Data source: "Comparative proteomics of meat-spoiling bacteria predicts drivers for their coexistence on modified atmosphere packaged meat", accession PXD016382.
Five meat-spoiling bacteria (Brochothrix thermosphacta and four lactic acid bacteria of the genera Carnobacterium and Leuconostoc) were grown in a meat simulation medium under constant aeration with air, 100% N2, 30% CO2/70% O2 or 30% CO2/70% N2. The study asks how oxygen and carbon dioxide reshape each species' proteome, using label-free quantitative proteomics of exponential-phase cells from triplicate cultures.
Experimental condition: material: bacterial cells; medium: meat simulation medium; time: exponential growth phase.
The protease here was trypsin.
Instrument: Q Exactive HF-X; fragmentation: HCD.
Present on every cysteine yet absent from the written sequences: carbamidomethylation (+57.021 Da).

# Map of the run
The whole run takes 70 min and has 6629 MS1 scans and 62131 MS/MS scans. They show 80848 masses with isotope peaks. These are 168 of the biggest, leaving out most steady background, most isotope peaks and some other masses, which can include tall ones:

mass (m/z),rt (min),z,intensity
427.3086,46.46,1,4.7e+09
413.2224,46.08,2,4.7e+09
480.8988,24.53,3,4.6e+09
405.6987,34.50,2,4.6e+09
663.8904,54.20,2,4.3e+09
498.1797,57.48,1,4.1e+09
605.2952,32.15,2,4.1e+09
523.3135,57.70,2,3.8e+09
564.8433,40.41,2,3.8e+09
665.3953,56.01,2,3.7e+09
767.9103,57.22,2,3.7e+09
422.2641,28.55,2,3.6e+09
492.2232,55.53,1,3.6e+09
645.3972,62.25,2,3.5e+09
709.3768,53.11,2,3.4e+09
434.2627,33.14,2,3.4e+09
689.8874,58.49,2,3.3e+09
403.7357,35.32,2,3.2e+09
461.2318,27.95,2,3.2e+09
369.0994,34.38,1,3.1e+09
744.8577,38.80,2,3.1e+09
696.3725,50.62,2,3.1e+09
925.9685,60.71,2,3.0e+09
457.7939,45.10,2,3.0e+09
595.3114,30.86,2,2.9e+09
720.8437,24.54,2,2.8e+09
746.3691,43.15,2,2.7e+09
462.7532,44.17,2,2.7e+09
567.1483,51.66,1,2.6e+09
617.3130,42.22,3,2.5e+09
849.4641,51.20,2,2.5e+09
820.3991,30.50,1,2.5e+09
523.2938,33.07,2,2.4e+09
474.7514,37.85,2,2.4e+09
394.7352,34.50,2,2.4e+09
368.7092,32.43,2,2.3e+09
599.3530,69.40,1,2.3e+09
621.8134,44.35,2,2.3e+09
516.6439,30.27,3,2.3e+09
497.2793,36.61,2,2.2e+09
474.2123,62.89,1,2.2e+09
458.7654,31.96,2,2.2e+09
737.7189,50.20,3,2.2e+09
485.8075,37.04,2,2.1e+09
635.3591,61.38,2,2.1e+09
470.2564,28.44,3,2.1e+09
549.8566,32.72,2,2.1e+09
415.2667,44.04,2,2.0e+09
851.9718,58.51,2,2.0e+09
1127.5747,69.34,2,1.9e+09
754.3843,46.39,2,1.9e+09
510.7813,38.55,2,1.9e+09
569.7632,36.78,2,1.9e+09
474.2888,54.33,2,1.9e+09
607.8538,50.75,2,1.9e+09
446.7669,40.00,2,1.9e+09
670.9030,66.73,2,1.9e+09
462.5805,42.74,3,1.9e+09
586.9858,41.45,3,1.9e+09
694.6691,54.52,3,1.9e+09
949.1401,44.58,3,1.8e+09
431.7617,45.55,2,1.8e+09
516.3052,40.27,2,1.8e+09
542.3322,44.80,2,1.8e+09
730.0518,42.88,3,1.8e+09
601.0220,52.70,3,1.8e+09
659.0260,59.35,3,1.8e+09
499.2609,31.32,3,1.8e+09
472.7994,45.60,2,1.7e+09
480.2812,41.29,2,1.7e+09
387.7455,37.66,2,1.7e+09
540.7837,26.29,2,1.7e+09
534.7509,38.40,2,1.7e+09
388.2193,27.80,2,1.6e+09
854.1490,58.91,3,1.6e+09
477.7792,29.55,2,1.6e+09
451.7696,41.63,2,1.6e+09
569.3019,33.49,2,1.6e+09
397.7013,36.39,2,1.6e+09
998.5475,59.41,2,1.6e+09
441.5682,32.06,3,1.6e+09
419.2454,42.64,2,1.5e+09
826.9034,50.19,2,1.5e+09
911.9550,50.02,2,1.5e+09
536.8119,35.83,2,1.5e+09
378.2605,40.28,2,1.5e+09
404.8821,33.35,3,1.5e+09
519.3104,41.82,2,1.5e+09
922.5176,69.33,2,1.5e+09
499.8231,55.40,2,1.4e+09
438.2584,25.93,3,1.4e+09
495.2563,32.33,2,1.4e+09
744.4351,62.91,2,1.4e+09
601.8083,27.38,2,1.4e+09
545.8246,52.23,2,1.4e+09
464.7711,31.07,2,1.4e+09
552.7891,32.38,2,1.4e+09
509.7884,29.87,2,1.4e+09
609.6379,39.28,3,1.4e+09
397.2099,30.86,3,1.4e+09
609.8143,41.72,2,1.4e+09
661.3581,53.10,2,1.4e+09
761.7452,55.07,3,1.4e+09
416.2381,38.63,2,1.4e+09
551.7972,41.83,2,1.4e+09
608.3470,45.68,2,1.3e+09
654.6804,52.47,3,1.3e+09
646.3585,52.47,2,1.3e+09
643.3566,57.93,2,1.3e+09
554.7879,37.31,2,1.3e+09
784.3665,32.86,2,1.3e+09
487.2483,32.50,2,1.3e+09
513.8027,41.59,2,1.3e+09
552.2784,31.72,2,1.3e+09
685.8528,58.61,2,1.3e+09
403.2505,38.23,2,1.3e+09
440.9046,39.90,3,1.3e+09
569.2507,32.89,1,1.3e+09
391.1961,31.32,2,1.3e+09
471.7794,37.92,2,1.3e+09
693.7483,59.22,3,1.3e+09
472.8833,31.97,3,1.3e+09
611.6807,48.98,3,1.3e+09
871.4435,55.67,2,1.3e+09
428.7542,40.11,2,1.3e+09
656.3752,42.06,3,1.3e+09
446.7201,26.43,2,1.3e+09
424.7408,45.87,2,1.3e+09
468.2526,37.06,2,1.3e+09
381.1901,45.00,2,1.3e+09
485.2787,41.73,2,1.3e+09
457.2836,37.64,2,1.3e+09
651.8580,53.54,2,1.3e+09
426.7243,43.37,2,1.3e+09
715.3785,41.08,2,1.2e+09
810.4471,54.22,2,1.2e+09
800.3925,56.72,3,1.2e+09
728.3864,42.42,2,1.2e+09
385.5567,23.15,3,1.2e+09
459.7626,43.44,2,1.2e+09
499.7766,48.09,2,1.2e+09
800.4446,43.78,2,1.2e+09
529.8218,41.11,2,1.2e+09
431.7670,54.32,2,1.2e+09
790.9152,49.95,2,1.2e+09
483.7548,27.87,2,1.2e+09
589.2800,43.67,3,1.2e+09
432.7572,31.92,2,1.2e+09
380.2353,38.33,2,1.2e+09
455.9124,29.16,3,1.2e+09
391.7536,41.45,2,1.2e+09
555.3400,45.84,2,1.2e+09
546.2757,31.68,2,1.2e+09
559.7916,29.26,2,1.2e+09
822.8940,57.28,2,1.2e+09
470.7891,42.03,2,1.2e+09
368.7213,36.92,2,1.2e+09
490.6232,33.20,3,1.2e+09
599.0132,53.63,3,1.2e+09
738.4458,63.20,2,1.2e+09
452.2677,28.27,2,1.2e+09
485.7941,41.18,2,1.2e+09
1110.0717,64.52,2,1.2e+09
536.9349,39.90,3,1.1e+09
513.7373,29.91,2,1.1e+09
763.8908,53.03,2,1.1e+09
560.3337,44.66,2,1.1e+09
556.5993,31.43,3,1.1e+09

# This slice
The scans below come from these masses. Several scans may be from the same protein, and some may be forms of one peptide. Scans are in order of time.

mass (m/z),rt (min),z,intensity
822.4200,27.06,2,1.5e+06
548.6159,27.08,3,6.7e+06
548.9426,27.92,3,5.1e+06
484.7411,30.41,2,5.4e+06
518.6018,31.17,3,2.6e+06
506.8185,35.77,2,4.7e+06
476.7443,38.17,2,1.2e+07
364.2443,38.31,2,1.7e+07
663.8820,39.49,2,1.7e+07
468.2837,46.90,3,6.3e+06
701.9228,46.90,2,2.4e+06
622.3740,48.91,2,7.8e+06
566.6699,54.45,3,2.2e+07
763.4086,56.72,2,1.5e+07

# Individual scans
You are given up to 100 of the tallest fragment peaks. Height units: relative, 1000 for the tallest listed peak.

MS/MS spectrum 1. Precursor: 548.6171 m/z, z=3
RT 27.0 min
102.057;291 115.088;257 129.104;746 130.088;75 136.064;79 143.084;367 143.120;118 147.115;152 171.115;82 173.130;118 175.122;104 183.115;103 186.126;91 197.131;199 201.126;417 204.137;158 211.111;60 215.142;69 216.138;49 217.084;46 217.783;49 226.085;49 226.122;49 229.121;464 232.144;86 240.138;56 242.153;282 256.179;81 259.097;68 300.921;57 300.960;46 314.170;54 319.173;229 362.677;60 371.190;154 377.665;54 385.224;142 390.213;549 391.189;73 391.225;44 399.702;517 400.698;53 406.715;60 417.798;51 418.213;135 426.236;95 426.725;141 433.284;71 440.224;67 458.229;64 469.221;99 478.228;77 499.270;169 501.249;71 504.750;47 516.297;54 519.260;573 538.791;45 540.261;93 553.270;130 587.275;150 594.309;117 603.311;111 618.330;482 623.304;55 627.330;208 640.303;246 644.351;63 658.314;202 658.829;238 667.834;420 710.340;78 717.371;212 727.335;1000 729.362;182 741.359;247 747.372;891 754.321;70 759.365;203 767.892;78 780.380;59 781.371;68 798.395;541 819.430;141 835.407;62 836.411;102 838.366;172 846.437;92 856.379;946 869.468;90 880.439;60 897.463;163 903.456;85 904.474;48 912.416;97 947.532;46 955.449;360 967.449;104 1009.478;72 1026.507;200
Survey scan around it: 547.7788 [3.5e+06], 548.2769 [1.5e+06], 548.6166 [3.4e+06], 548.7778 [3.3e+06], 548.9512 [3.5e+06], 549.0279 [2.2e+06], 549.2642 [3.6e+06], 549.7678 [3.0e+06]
Peptide: RVENQNGVEVEASGR (near certain, 99%)
Fragment matches:
747.372 y(7)
519.260 y(5)
390.213 y(4)
798.395 b(7)
399.702 b(7)^2
618.330 y(6)
102.057 E immonium
319.173 y(3)
627.330 b(5)
1026.507 b(9)
729.362 y(7)-18
499.270 b(4)
897.463 b(8)
371.190 b(6)^2
385.224 b(3)
175.122 y(1)
846.437 y(8)
869.468 a(8)
232.144 y(2)
903.456 y(9)
256.179 b(2)
391.189 b(7)-17^2
1009.478 b(9)-17
501.249 y(5)-18
781.371 b(7)-17
440.224 b(8)-18^2
880.439 b(8)-17
362.677 b(6)-17^2
780.380 b(7)-18
314.170 b(5)^2
504.750 b(9)-18^2
Probably mixed in: AAVESSYADGK (2+, m/z 549.27): b(2) 143.084, y(1) 147.115, y(2) 204.137, b(3) 242.153, b(5) 458.229, y(5) 553.270, y(6) 640.303, y(7) 727.335, y(8) 856.379, y(9) 955.449

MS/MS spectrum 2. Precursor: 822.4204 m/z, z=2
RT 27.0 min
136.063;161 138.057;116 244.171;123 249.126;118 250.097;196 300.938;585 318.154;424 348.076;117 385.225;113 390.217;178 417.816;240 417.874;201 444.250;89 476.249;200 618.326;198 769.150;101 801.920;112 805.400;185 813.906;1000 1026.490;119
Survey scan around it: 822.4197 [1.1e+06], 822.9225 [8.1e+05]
Same neutral mass as scan 1, in a different charge state and at about the same time. Recurring here: scan 1's b(3), b(9), y(4) and y(6).
Peptide: RVENQNGVEVEASGR (toss-up, 60%) or other (toss-up, 40%)
Fragment matches:
813.906 p-17^2
618.326 y(6)
390.217 y(4)
1026.490 b(9)
385.225 b(3)

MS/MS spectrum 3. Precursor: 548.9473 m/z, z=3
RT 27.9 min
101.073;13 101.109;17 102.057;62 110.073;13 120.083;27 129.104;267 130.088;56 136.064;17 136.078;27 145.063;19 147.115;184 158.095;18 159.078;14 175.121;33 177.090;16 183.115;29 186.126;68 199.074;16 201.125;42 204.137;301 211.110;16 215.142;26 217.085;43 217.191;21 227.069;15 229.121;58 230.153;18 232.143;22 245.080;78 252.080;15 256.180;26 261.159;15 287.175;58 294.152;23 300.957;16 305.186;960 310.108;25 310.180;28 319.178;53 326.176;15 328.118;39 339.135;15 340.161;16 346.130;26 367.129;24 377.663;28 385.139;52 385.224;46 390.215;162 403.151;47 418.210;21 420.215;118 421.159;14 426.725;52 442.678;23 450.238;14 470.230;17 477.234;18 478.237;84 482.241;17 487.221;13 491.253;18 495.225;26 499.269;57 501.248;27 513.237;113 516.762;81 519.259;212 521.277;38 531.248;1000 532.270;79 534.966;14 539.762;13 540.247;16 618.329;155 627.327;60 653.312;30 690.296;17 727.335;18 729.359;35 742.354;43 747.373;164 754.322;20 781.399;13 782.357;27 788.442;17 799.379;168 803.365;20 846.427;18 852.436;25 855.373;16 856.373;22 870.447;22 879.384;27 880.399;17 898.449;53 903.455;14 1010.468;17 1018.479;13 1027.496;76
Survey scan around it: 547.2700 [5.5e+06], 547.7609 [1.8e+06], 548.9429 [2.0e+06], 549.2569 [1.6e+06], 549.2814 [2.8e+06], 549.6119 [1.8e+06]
Relative to scan 1, this peptide measures about 0.99 Da heavier. The peaks in common include scan 1's b(5), y(1), y(2), y(3), y(4), y(5), y(6) and y(7). Moved by the same mass: that scan's b(7) to 799.379, b(8) to 898.449, b(9) to 1027.496.
Peptide: RVENQN(+0.98)GVEVEASGR (near certain, 99%)
Fragment matches:
519.259 y(5)
799.379 b(7)
747.373 y(7)
390.215 y(4)
618.329 y(6)
1027.496 b(9)
102.057 E immonium
627.327 b(5)
499.269 b(4)
319.178 y(3)
898.449 b(8)
385.224 b(3)
742.354 b(6)
729.359 y(7)-18
175.121 y(1)
501.248 y(5)-18
782.357 b(7)-17
256.180 b(2)
232.143 y(2)
727.335 b(14)-17^2
158.095 y(1)-17
1010.468 b(9)-17
482.241 b(4)-17
101.073 Q immonium

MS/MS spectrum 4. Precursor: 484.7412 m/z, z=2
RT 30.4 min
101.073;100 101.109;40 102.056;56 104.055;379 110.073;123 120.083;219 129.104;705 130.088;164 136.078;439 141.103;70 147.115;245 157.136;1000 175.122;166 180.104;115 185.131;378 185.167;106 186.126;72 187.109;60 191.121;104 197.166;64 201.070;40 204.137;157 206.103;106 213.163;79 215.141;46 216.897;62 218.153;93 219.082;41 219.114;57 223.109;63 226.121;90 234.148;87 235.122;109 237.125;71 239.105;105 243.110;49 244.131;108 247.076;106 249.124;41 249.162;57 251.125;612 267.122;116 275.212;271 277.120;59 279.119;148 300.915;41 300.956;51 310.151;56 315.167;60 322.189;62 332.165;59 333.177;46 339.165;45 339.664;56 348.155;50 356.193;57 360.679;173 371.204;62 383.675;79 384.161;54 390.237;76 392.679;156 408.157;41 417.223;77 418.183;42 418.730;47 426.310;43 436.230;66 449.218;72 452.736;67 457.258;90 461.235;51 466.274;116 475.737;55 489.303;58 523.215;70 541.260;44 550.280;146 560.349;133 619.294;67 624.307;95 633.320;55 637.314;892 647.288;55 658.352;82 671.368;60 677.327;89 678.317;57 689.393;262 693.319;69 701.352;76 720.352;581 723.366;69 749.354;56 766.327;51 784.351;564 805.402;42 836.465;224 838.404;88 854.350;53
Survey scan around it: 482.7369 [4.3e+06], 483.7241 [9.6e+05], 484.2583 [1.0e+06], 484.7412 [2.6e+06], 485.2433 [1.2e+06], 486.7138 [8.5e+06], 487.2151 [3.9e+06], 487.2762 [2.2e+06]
Peptide: ALM(+15.99)SNNFR (near certain, 99%)
Fragment matches:
157.136 a(2)
637.314 y(5)
720.352 y(6)-64
784.351 y(6)
104.055 M immonium
185.131 b(2)
120.083 F immonium
360.679 y(6)-64^2
175.122 y(1)
392.679 y(6)^2
550.280 y(4)
383.675 y(6)-18^2
417.223 y(7)-64^2
449.218 y(7)^2
619.294 y(5)-18
436.230 y(3)
322.189 y(2)
332.165 b(3)
310.151 y(5)-18^2
475.737 p-18^2
647.288 b(6)
384.161 y(6)-17^2
766.327 y(6)-18
Probably mixed in: MFEAVDKK (2+, m/z 484.26): y(1) 147.115, y(2) 275.212, b(2) 279.119, y(3) 390.237, y(5) 560.349, y(6) 689.393, y(7) 836.465

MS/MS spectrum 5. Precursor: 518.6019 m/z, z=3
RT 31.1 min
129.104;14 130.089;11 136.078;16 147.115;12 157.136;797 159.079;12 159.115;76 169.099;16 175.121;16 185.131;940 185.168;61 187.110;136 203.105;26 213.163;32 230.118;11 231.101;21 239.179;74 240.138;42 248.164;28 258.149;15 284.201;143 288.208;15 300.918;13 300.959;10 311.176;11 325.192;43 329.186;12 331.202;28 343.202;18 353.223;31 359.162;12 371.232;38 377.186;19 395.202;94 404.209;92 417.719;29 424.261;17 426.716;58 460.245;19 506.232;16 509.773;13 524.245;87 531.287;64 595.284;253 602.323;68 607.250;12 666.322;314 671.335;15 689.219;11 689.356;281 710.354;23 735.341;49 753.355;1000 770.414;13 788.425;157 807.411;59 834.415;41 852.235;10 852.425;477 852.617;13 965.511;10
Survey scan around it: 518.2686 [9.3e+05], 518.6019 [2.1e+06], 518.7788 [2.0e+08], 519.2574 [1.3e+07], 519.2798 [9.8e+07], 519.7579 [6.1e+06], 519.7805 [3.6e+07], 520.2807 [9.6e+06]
Peptide: no peptide assigned

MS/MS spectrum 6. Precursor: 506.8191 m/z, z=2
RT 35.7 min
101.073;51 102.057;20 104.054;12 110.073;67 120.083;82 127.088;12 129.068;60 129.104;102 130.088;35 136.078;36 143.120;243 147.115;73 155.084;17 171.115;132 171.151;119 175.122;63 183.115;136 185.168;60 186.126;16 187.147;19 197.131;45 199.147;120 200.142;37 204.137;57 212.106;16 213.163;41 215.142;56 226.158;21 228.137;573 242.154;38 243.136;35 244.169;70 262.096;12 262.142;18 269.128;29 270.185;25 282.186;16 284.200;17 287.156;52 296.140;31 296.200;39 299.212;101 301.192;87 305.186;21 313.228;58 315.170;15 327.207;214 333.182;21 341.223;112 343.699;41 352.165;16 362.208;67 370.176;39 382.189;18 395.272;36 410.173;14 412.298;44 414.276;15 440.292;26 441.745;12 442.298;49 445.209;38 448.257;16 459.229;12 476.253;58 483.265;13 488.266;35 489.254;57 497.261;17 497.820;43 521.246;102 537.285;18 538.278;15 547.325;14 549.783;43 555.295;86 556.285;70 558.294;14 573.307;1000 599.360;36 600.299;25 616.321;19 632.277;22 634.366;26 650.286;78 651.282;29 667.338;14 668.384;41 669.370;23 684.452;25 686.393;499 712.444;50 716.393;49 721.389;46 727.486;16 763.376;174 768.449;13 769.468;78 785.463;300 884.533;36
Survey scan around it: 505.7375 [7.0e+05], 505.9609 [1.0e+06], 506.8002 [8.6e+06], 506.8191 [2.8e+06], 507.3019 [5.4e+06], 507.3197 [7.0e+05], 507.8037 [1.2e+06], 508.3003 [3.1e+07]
Peptide: ERVTLIGPK (very likely, 90%)
Fragment matches:
129.104 y(1)-18
301.192 y(3)
769.468 b(7)
147.115 y(1)
244.169 y(2)
712.444 b(6)
442.298 y(8)^2
599.360 b(5)
130.088 y(1)-17
269.128 b(2)-17
684.452 a(6)
226.158 y(2)-18
102.057 a(1)
727.486 y(7)
414.276 y(4)
Probably mixed in: GAVVLPNGTGK (2+, m/z 506.80): b(2) 129.068, y(2) 204.137, b(3) 228.137, y(3) 305.186, b(4) 327.207, y(4) 362.208, b(5) 440.292, y(5) 476.253, y(6) 573.307, y(7) 686.393, y(8) 785.463, y(9) 884.533

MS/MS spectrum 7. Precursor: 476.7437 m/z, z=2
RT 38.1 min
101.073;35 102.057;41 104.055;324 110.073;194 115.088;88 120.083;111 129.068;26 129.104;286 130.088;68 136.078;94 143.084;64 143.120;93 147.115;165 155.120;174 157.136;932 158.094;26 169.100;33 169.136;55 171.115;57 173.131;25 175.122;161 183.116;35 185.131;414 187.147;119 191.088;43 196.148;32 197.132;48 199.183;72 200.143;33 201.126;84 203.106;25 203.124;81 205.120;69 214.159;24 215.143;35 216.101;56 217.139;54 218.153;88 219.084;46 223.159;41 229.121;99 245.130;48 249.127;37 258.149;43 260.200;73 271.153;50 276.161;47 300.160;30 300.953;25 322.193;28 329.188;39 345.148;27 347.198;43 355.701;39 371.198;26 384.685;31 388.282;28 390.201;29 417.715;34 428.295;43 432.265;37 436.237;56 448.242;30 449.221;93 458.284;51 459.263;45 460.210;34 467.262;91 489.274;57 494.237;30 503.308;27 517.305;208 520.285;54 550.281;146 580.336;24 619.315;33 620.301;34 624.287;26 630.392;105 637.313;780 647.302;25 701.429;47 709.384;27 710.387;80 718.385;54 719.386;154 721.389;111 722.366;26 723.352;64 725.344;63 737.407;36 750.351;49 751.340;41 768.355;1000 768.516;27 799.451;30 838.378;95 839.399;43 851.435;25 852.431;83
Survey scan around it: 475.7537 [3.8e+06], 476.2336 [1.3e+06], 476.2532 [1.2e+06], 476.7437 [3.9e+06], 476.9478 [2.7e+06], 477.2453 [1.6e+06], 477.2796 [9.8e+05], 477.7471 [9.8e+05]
Relative to scan 4, the neutral mass is about 16.00 Da lighter. The peaks in common include scan 4's b(2), y(1), y(2), y(3), y(4) and y(5). Moved by the same mass, divided by the ion's charge: scan 4's y(6) to 768.355, y(6)^2 to 384.685.
Peptide: ALMSNNFR (near certain, 99%)
Fragment matches:
768.355 y(6)
157.136 a(2)
637.313 y(5)
185.131 b(2)
104.055 M immonium
175.122 y(1)
550.281 y(4)
120.083 F immonium
436.237 y(3)
750.351 y(6)-18
219.084 int. MS
191.088 int. MS-28
384.685 y(6)^2
322.193 y(2)
158.094 y(1)-17

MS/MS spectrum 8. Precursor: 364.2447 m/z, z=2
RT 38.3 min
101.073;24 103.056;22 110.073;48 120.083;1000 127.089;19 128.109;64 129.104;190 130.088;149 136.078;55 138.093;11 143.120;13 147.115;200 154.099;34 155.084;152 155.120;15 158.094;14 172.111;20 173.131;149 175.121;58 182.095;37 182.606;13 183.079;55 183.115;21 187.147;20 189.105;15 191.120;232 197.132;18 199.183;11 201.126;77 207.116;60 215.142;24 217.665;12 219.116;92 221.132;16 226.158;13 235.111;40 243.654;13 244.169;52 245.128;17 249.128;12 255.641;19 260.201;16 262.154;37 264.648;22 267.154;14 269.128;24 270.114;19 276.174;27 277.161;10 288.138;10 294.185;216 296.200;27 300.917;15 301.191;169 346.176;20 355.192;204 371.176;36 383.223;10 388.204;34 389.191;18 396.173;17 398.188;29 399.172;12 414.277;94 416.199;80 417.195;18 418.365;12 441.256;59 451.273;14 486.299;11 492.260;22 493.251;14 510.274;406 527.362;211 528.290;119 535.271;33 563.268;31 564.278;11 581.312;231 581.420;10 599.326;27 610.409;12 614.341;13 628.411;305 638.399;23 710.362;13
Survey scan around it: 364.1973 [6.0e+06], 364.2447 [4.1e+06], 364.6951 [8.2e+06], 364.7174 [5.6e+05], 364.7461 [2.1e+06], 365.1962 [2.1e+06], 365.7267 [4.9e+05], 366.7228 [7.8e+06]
Compared with scan 6, the neutral mass is about 285.15 Da lighter. Recurring here: scan 6's y(1), y(2), y(3) and y(4).
Peptide: VTLIGPK (near certain, 99%)
Fragment matches:
628.411 y(6)
527.362 y(5)
147.115 y(1)
129.104 y(1)-18
301.191 y(3)
130.088 y(1)-17
173.131 a(2)
414.277 y(4)
201.126 b(2)
244.169 y(2)
296.200 b(3)-18
183.115 b(2)-18
226.158 y(2)-18

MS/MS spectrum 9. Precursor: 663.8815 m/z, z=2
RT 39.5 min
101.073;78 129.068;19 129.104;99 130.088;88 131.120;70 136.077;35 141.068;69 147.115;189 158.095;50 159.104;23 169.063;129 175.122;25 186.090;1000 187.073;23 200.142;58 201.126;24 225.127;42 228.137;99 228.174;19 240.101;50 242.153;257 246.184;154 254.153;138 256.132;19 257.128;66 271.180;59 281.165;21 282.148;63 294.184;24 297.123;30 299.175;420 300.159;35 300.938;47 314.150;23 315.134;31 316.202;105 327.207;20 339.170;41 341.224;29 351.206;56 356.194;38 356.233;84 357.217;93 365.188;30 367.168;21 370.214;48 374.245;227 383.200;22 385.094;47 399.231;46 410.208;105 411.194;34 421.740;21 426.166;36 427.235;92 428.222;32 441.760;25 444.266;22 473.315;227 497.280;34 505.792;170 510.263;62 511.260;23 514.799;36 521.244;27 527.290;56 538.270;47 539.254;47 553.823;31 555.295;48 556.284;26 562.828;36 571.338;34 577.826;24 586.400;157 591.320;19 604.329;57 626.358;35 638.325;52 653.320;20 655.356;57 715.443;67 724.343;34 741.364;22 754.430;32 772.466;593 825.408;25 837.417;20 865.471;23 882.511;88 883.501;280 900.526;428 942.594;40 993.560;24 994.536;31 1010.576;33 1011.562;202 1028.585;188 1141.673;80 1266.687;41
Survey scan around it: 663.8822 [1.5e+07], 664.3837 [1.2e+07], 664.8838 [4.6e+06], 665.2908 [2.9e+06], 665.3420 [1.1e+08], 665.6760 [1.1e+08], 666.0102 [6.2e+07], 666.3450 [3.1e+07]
Peptide: ANLQQGEIVQVK (near certain, 99%)
Fragment matches:
186.090 b(2)
772.466 y(7)
900.526 y(8)
299.175 b(3)
883.501 y(8)-17
242.153 int. LQ
473.315 y(4)
374.245 y(3)
1011.562 y(9)-17
147.115 y(1)
1028.585 y(9)
505.792 y(9)-18^2
586.400 y(5)
246.184 y(2)
169.063 b(2)-17
410.208 b(4)-17
228.137 int. NL
129.104 y(1)-18
357.217 y(3)-17
427.235 b(4)
130.088 y(1)-17
882.511 y(8)-18
356.233 y(3)-18
1141.673 y(10)
101.073 Q immonium
715.443 y(6)
257.128 int. QQ
282.148 b(3)-17
271.180 a(3)
200.142 int. NL-28
158.095 a(2)
370.214 int. LQQ
555.295 b(5)
538.270 b(5)-17
399.231 int. GEIV
514.799 y(9)^2
562.828 y(10)-17^2
300.159 int. GEI
571.338 y(10)^2
1010.576 y(9)-18
428.222 int. QGEI
315.134 int. QGE
297.123 int. QGE-18
341.224 int. IVQ
441.760 y(8)-18^2
314.150 int. QQG
187.073 int. GE
741.364 b(7)
281.165 b(3)-18
837.417 b(8)-17
327.207 int. VQV
228.174 y(2)-18

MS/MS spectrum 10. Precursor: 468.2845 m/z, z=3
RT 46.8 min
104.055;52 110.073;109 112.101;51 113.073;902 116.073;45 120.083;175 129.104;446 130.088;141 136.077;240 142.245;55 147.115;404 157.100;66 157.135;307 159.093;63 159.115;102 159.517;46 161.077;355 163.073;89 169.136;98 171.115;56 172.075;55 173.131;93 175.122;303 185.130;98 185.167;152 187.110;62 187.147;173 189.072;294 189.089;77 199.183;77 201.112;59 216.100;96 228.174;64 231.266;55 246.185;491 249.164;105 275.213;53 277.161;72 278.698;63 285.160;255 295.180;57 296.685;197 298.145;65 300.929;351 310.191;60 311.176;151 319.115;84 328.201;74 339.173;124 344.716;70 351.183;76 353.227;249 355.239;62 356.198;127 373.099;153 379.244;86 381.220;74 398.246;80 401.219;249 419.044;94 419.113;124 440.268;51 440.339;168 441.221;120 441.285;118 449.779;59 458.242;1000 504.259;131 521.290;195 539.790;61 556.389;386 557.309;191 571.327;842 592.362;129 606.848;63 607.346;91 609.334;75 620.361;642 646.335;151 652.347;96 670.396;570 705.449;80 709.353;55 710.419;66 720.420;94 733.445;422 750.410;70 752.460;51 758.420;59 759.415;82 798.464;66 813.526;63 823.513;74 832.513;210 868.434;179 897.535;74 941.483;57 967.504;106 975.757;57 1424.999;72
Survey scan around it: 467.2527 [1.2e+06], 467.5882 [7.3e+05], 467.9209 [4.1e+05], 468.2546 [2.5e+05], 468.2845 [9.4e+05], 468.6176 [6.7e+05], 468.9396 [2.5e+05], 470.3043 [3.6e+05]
Peptide: GVLHNVIVLGPER (near certain, 99%)
Fragment matches:
458.242 y(4)
571.327 y(5)
620.361 b(6)
670.396 y(6)
129.104 a(2)
733.445 b(7)
175.122 y(1)
401.219 y(3)
832.513 b(8)
521.290 b(5)
504.259 b(5)-17
592.362 a(6)
110.073 H immonium
705.449 a(7)
351.183 int. HNV
277.161 y(5)-18^2
157.100 b(2)
201.112 y(3)^2

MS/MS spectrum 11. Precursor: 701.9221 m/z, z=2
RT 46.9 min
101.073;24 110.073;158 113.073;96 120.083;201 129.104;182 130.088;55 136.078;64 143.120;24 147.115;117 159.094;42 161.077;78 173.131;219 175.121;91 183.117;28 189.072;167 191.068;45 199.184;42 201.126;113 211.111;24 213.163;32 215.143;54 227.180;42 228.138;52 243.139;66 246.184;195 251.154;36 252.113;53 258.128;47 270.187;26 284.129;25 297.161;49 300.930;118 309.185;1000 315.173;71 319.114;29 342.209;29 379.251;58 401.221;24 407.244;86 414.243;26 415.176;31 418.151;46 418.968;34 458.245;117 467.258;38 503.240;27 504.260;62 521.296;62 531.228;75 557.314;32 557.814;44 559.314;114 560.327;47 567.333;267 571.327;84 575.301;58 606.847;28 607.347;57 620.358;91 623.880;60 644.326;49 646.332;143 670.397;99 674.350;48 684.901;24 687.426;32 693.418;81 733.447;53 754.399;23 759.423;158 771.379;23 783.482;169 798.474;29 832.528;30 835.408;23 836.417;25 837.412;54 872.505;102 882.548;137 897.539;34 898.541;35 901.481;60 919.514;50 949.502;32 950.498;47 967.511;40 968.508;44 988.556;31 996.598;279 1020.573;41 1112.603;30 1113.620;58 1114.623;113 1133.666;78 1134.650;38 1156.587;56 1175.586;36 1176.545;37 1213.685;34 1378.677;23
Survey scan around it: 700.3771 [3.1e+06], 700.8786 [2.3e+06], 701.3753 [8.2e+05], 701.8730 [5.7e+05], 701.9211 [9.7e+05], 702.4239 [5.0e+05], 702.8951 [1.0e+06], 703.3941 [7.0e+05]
The same neutral mass as scan 10, in a different charge state and at about the same time. The peaks in common include that scan's b(5), b(6), b(7), y(1), y(3), y(4), y(5) and y(6).
Peptide: GVLHNVIVLGPER (near certain, 99%)
Fragment matches:
996.598 y(9)
567.333 y(10)^2
129.104 a(2)
783.482 y(7)
110.073 H immonium
882.548 y(8)
458.245 y(4)
670.397 y(6)
620.358 b(6)
175.121 y(1)
407.244 b(4)
571.327 y(5)
1133.666 y(10)
521.296 b(5)
504.260 b(5)-17
623.880 y(11)^2
379.251 a(4)
733.447 b(7)
270.187 b(3)
284.129 int. GPE
401.221 y(3)

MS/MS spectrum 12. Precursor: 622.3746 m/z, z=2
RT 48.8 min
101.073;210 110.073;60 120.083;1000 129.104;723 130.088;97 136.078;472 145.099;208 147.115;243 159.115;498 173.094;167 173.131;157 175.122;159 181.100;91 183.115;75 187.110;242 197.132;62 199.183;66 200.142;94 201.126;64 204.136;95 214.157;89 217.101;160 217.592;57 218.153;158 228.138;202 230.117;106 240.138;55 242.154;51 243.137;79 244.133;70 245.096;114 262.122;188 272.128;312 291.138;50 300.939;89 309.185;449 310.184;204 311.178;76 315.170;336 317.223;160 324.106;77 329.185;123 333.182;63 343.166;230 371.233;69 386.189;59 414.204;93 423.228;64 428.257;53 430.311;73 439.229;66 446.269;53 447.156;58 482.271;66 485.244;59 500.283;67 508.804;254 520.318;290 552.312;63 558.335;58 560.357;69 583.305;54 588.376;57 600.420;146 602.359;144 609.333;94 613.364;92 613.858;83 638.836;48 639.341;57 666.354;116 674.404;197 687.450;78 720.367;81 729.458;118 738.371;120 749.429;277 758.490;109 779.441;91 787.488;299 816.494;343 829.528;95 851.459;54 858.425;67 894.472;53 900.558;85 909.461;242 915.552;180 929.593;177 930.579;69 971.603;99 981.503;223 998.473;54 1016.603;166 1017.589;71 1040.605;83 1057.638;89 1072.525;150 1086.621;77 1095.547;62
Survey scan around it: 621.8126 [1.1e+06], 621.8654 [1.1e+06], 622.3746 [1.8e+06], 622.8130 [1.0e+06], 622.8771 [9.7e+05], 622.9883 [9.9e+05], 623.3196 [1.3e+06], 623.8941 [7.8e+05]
Peptide: SVQLSEGLIVAK (near certain, 99%)
Fragment matches:
129.104 y(1)-18
159.115 a(2)
816.494 y(8)
315.170 b(3)
520.318 y(10)-18^2
147.115 y(1)
187.110 b(2)
101.073 Q immonium
317.223 y(3)
218.153 y(2)
600.420 y(6)
329.185 int. QLS
729.458 y(7)
130.088 y(1)-17
200.142 y(2)-18
613.364 p-18^2
1057.638 y(10)
613.858 p-17^2
1040.605 y(10)-17
311.178 int. QLS-18
430.311 y(4)
201.126 y(2)-17
428.257 b(4)
Probably mixed in: FNSDINLEYK (2+, m/z 621.81): b(2) 262.122, y(4) 552.312, y(5) 666.354, y(6) 779.441, y(7) 894.472, y(8) 981.503, y(9) 1095.547

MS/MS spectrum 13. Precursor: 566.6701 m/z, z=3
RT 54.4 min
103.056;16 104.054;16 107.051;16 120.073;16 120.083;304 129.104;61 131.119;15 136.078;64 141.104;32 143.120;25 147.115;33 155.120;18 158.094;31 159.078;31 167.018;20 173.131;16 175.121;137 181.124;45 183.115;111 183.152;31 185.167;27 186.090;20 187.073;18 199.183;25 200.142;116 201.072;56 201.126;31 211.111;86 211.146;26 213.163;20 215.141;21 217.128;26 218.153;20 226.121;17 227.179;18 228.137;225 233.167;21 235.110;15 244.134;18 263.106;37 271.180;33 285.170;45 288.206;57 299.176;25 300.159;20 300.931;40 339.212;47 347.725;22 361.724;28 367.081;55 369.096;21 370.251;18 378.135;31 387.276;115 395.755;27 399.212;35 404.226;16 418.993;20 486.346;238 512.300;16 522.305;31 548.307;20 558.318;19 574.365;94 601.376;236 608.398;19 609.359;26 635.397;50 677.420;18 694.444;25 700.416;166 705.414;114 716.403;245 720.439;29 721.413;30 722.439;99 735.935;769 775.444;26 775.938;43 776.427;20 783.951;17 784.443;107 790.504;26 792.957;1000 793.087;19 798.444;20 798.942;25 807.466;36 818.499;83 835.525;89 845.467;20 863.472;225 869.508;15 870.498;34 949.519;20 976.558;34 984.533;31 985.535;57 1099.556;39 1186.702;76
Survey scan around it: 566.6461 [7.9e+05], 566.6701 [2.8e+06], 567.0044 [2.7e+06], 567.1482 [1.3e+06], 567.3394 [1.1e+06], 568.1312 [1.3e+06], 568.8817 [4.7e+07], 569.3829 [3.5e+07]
Peptide: INAGRPLIFDDVVIR (near certain, 99%)
Fragment matches:
792.957 y(14)^2
735.935 y(13)^2
120.083 F immonium
716.403 y(6)
486.346 y(4)
601.376 y(5)
863.472 y(7)
228.137 b(2)
700.416 y(12)^2
175.121 y(1)
200.142 a(2)
387.276 y(3)
705.414 b(7)-17
784.443 y(14)-17^2
722.439 b(7)
835.525 b(8)
211.111 b(2)-17
818.499 b(8)-17
1186.702 y(10)
288.206 y(2)
285.170 int. AGR
263.106 int. FD
399.212 int. NAGR
976.558 y(8)
271.180 a(3)
183.152 int. PL-28
378.135 int. FDD
158.094 y(1)-17
361.724 b(7)^2
185.167 int. VI-28
211.146 int. PL
609.359 b(6)
299.176 b(3)
694.444 a(7)
199.183 int. LI-28
845.467 y(7)-18
213.163 int. VI
186.090 int. NA
370.251 y(3)-17
227.179 int. LI
783.951 y(14)-18^2
512.300 b(5)
235.110 int. FD-28

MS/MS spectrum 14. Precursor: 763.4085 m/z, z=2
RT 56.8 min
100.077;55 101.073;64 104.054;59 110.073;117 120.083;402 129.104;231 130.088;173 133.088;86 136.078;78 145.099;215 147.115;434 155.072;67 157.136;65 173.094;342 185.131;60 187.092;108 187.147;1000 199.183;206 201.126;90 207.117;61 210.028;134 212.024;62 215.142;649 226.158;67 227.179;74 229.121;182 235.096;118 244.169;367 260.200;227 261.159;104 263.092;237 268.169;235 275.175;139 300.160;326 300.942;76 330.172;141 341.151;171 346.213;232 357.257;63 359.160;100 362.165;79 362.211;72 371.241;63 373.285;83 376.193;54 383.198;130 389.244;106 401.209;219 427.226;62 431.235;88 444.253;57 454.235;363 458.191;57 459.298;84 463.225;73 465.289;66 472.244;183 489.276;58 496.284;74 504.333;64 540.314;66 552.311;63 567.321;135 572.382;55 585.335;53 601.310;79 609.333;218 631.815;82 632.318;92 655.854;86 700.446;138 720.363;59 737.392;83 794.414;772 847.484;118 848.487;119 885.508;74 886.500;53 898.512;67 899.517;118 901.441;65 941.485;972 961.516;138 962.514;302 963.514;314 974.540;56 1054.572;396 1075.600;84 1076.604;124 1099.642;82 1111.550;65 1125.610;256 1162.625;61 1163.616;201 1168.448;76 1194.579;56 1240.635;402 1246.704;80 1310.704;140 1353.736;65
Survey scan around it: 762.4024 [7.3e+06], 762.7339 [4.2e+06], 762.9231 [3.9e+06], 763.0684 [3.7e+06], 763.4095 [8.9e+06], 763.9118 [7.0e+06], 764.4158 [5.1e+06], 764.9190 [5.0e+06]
Peptide: ATIDALFGQGYELK (near certain, 99%)
Fragment matches:
187.147 int. TI-28
941.485 y(8)
794.414 y(7)
215.142 int. TI
147.115 y(1)
1240.635 y(11)
120.083 F immonium
1054.572 y(9)
454.235 b(5)-18
173.094 b(2)
300.160 int. IDA
1125.610 y(10)
268.169 b(3)-18
129.104 y(1)-18
260.200 y(2)
401.209 b(4)
609.333 y(5)
145.099 a(2)
472.244 b(5)
229.121 int. ID
130.088 y(1)-17
330.172 int. TID
567.321 b(6)-18
383.198 b(4)-18
389.244 y(3)
201.126 int. ID-28
737.392 y(6)
136.078 Y immonium
463.225 int. GYEL
157.136 int. AL-28
101.073 Q immonium
552.311 y(4)
185.131 int. AL
720.363 y(6)-17
444.253 a(5)
585.335 b(6)

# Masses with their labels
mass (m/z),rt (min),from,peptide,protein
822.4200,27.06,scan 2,RVENQNGVEVEASGR (uncertain),"eutD, if the peptide is right"
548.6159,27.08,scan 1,RVENQNGVEVEASGR,eutD
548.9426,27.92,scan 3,RVENQN(+0.98)GVEVEASGR,eutD
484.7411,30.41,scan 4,ALM(+15.99)SNNFR,rex
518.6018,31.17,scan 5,not assigned,-
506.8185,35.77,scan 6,ERVTLIGPK,eutD
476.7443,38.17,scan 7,ALMSNNFR,rex
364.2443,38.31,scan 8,VTLIGPK,eutD
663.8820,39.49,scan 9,ANLQQGEIVQVK,eutD
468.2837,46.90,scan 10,GVLHNVIVLGPER,eutD
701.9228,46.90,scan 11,GVLHNVIVLGPER,eutD
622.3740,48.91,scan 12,SVQLSEGLIVAK,eutD
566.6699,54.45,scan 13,INAGRPLIFDDVVIR,eutD
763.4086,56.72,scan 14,ATIDALFGQGYELK,eutD

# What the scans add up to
- Scans 1, 3, 6, 8, 9, 10, 11, 12, 13 and 14: 8 peptides of Phosphate propanoyltransferase (eutD, A0AAW9JYQ1). These scans cover residues 16-30, 37-50, 65-86, 127-138 and 151-177 of its 213 residues. Scan 2 may belong here too.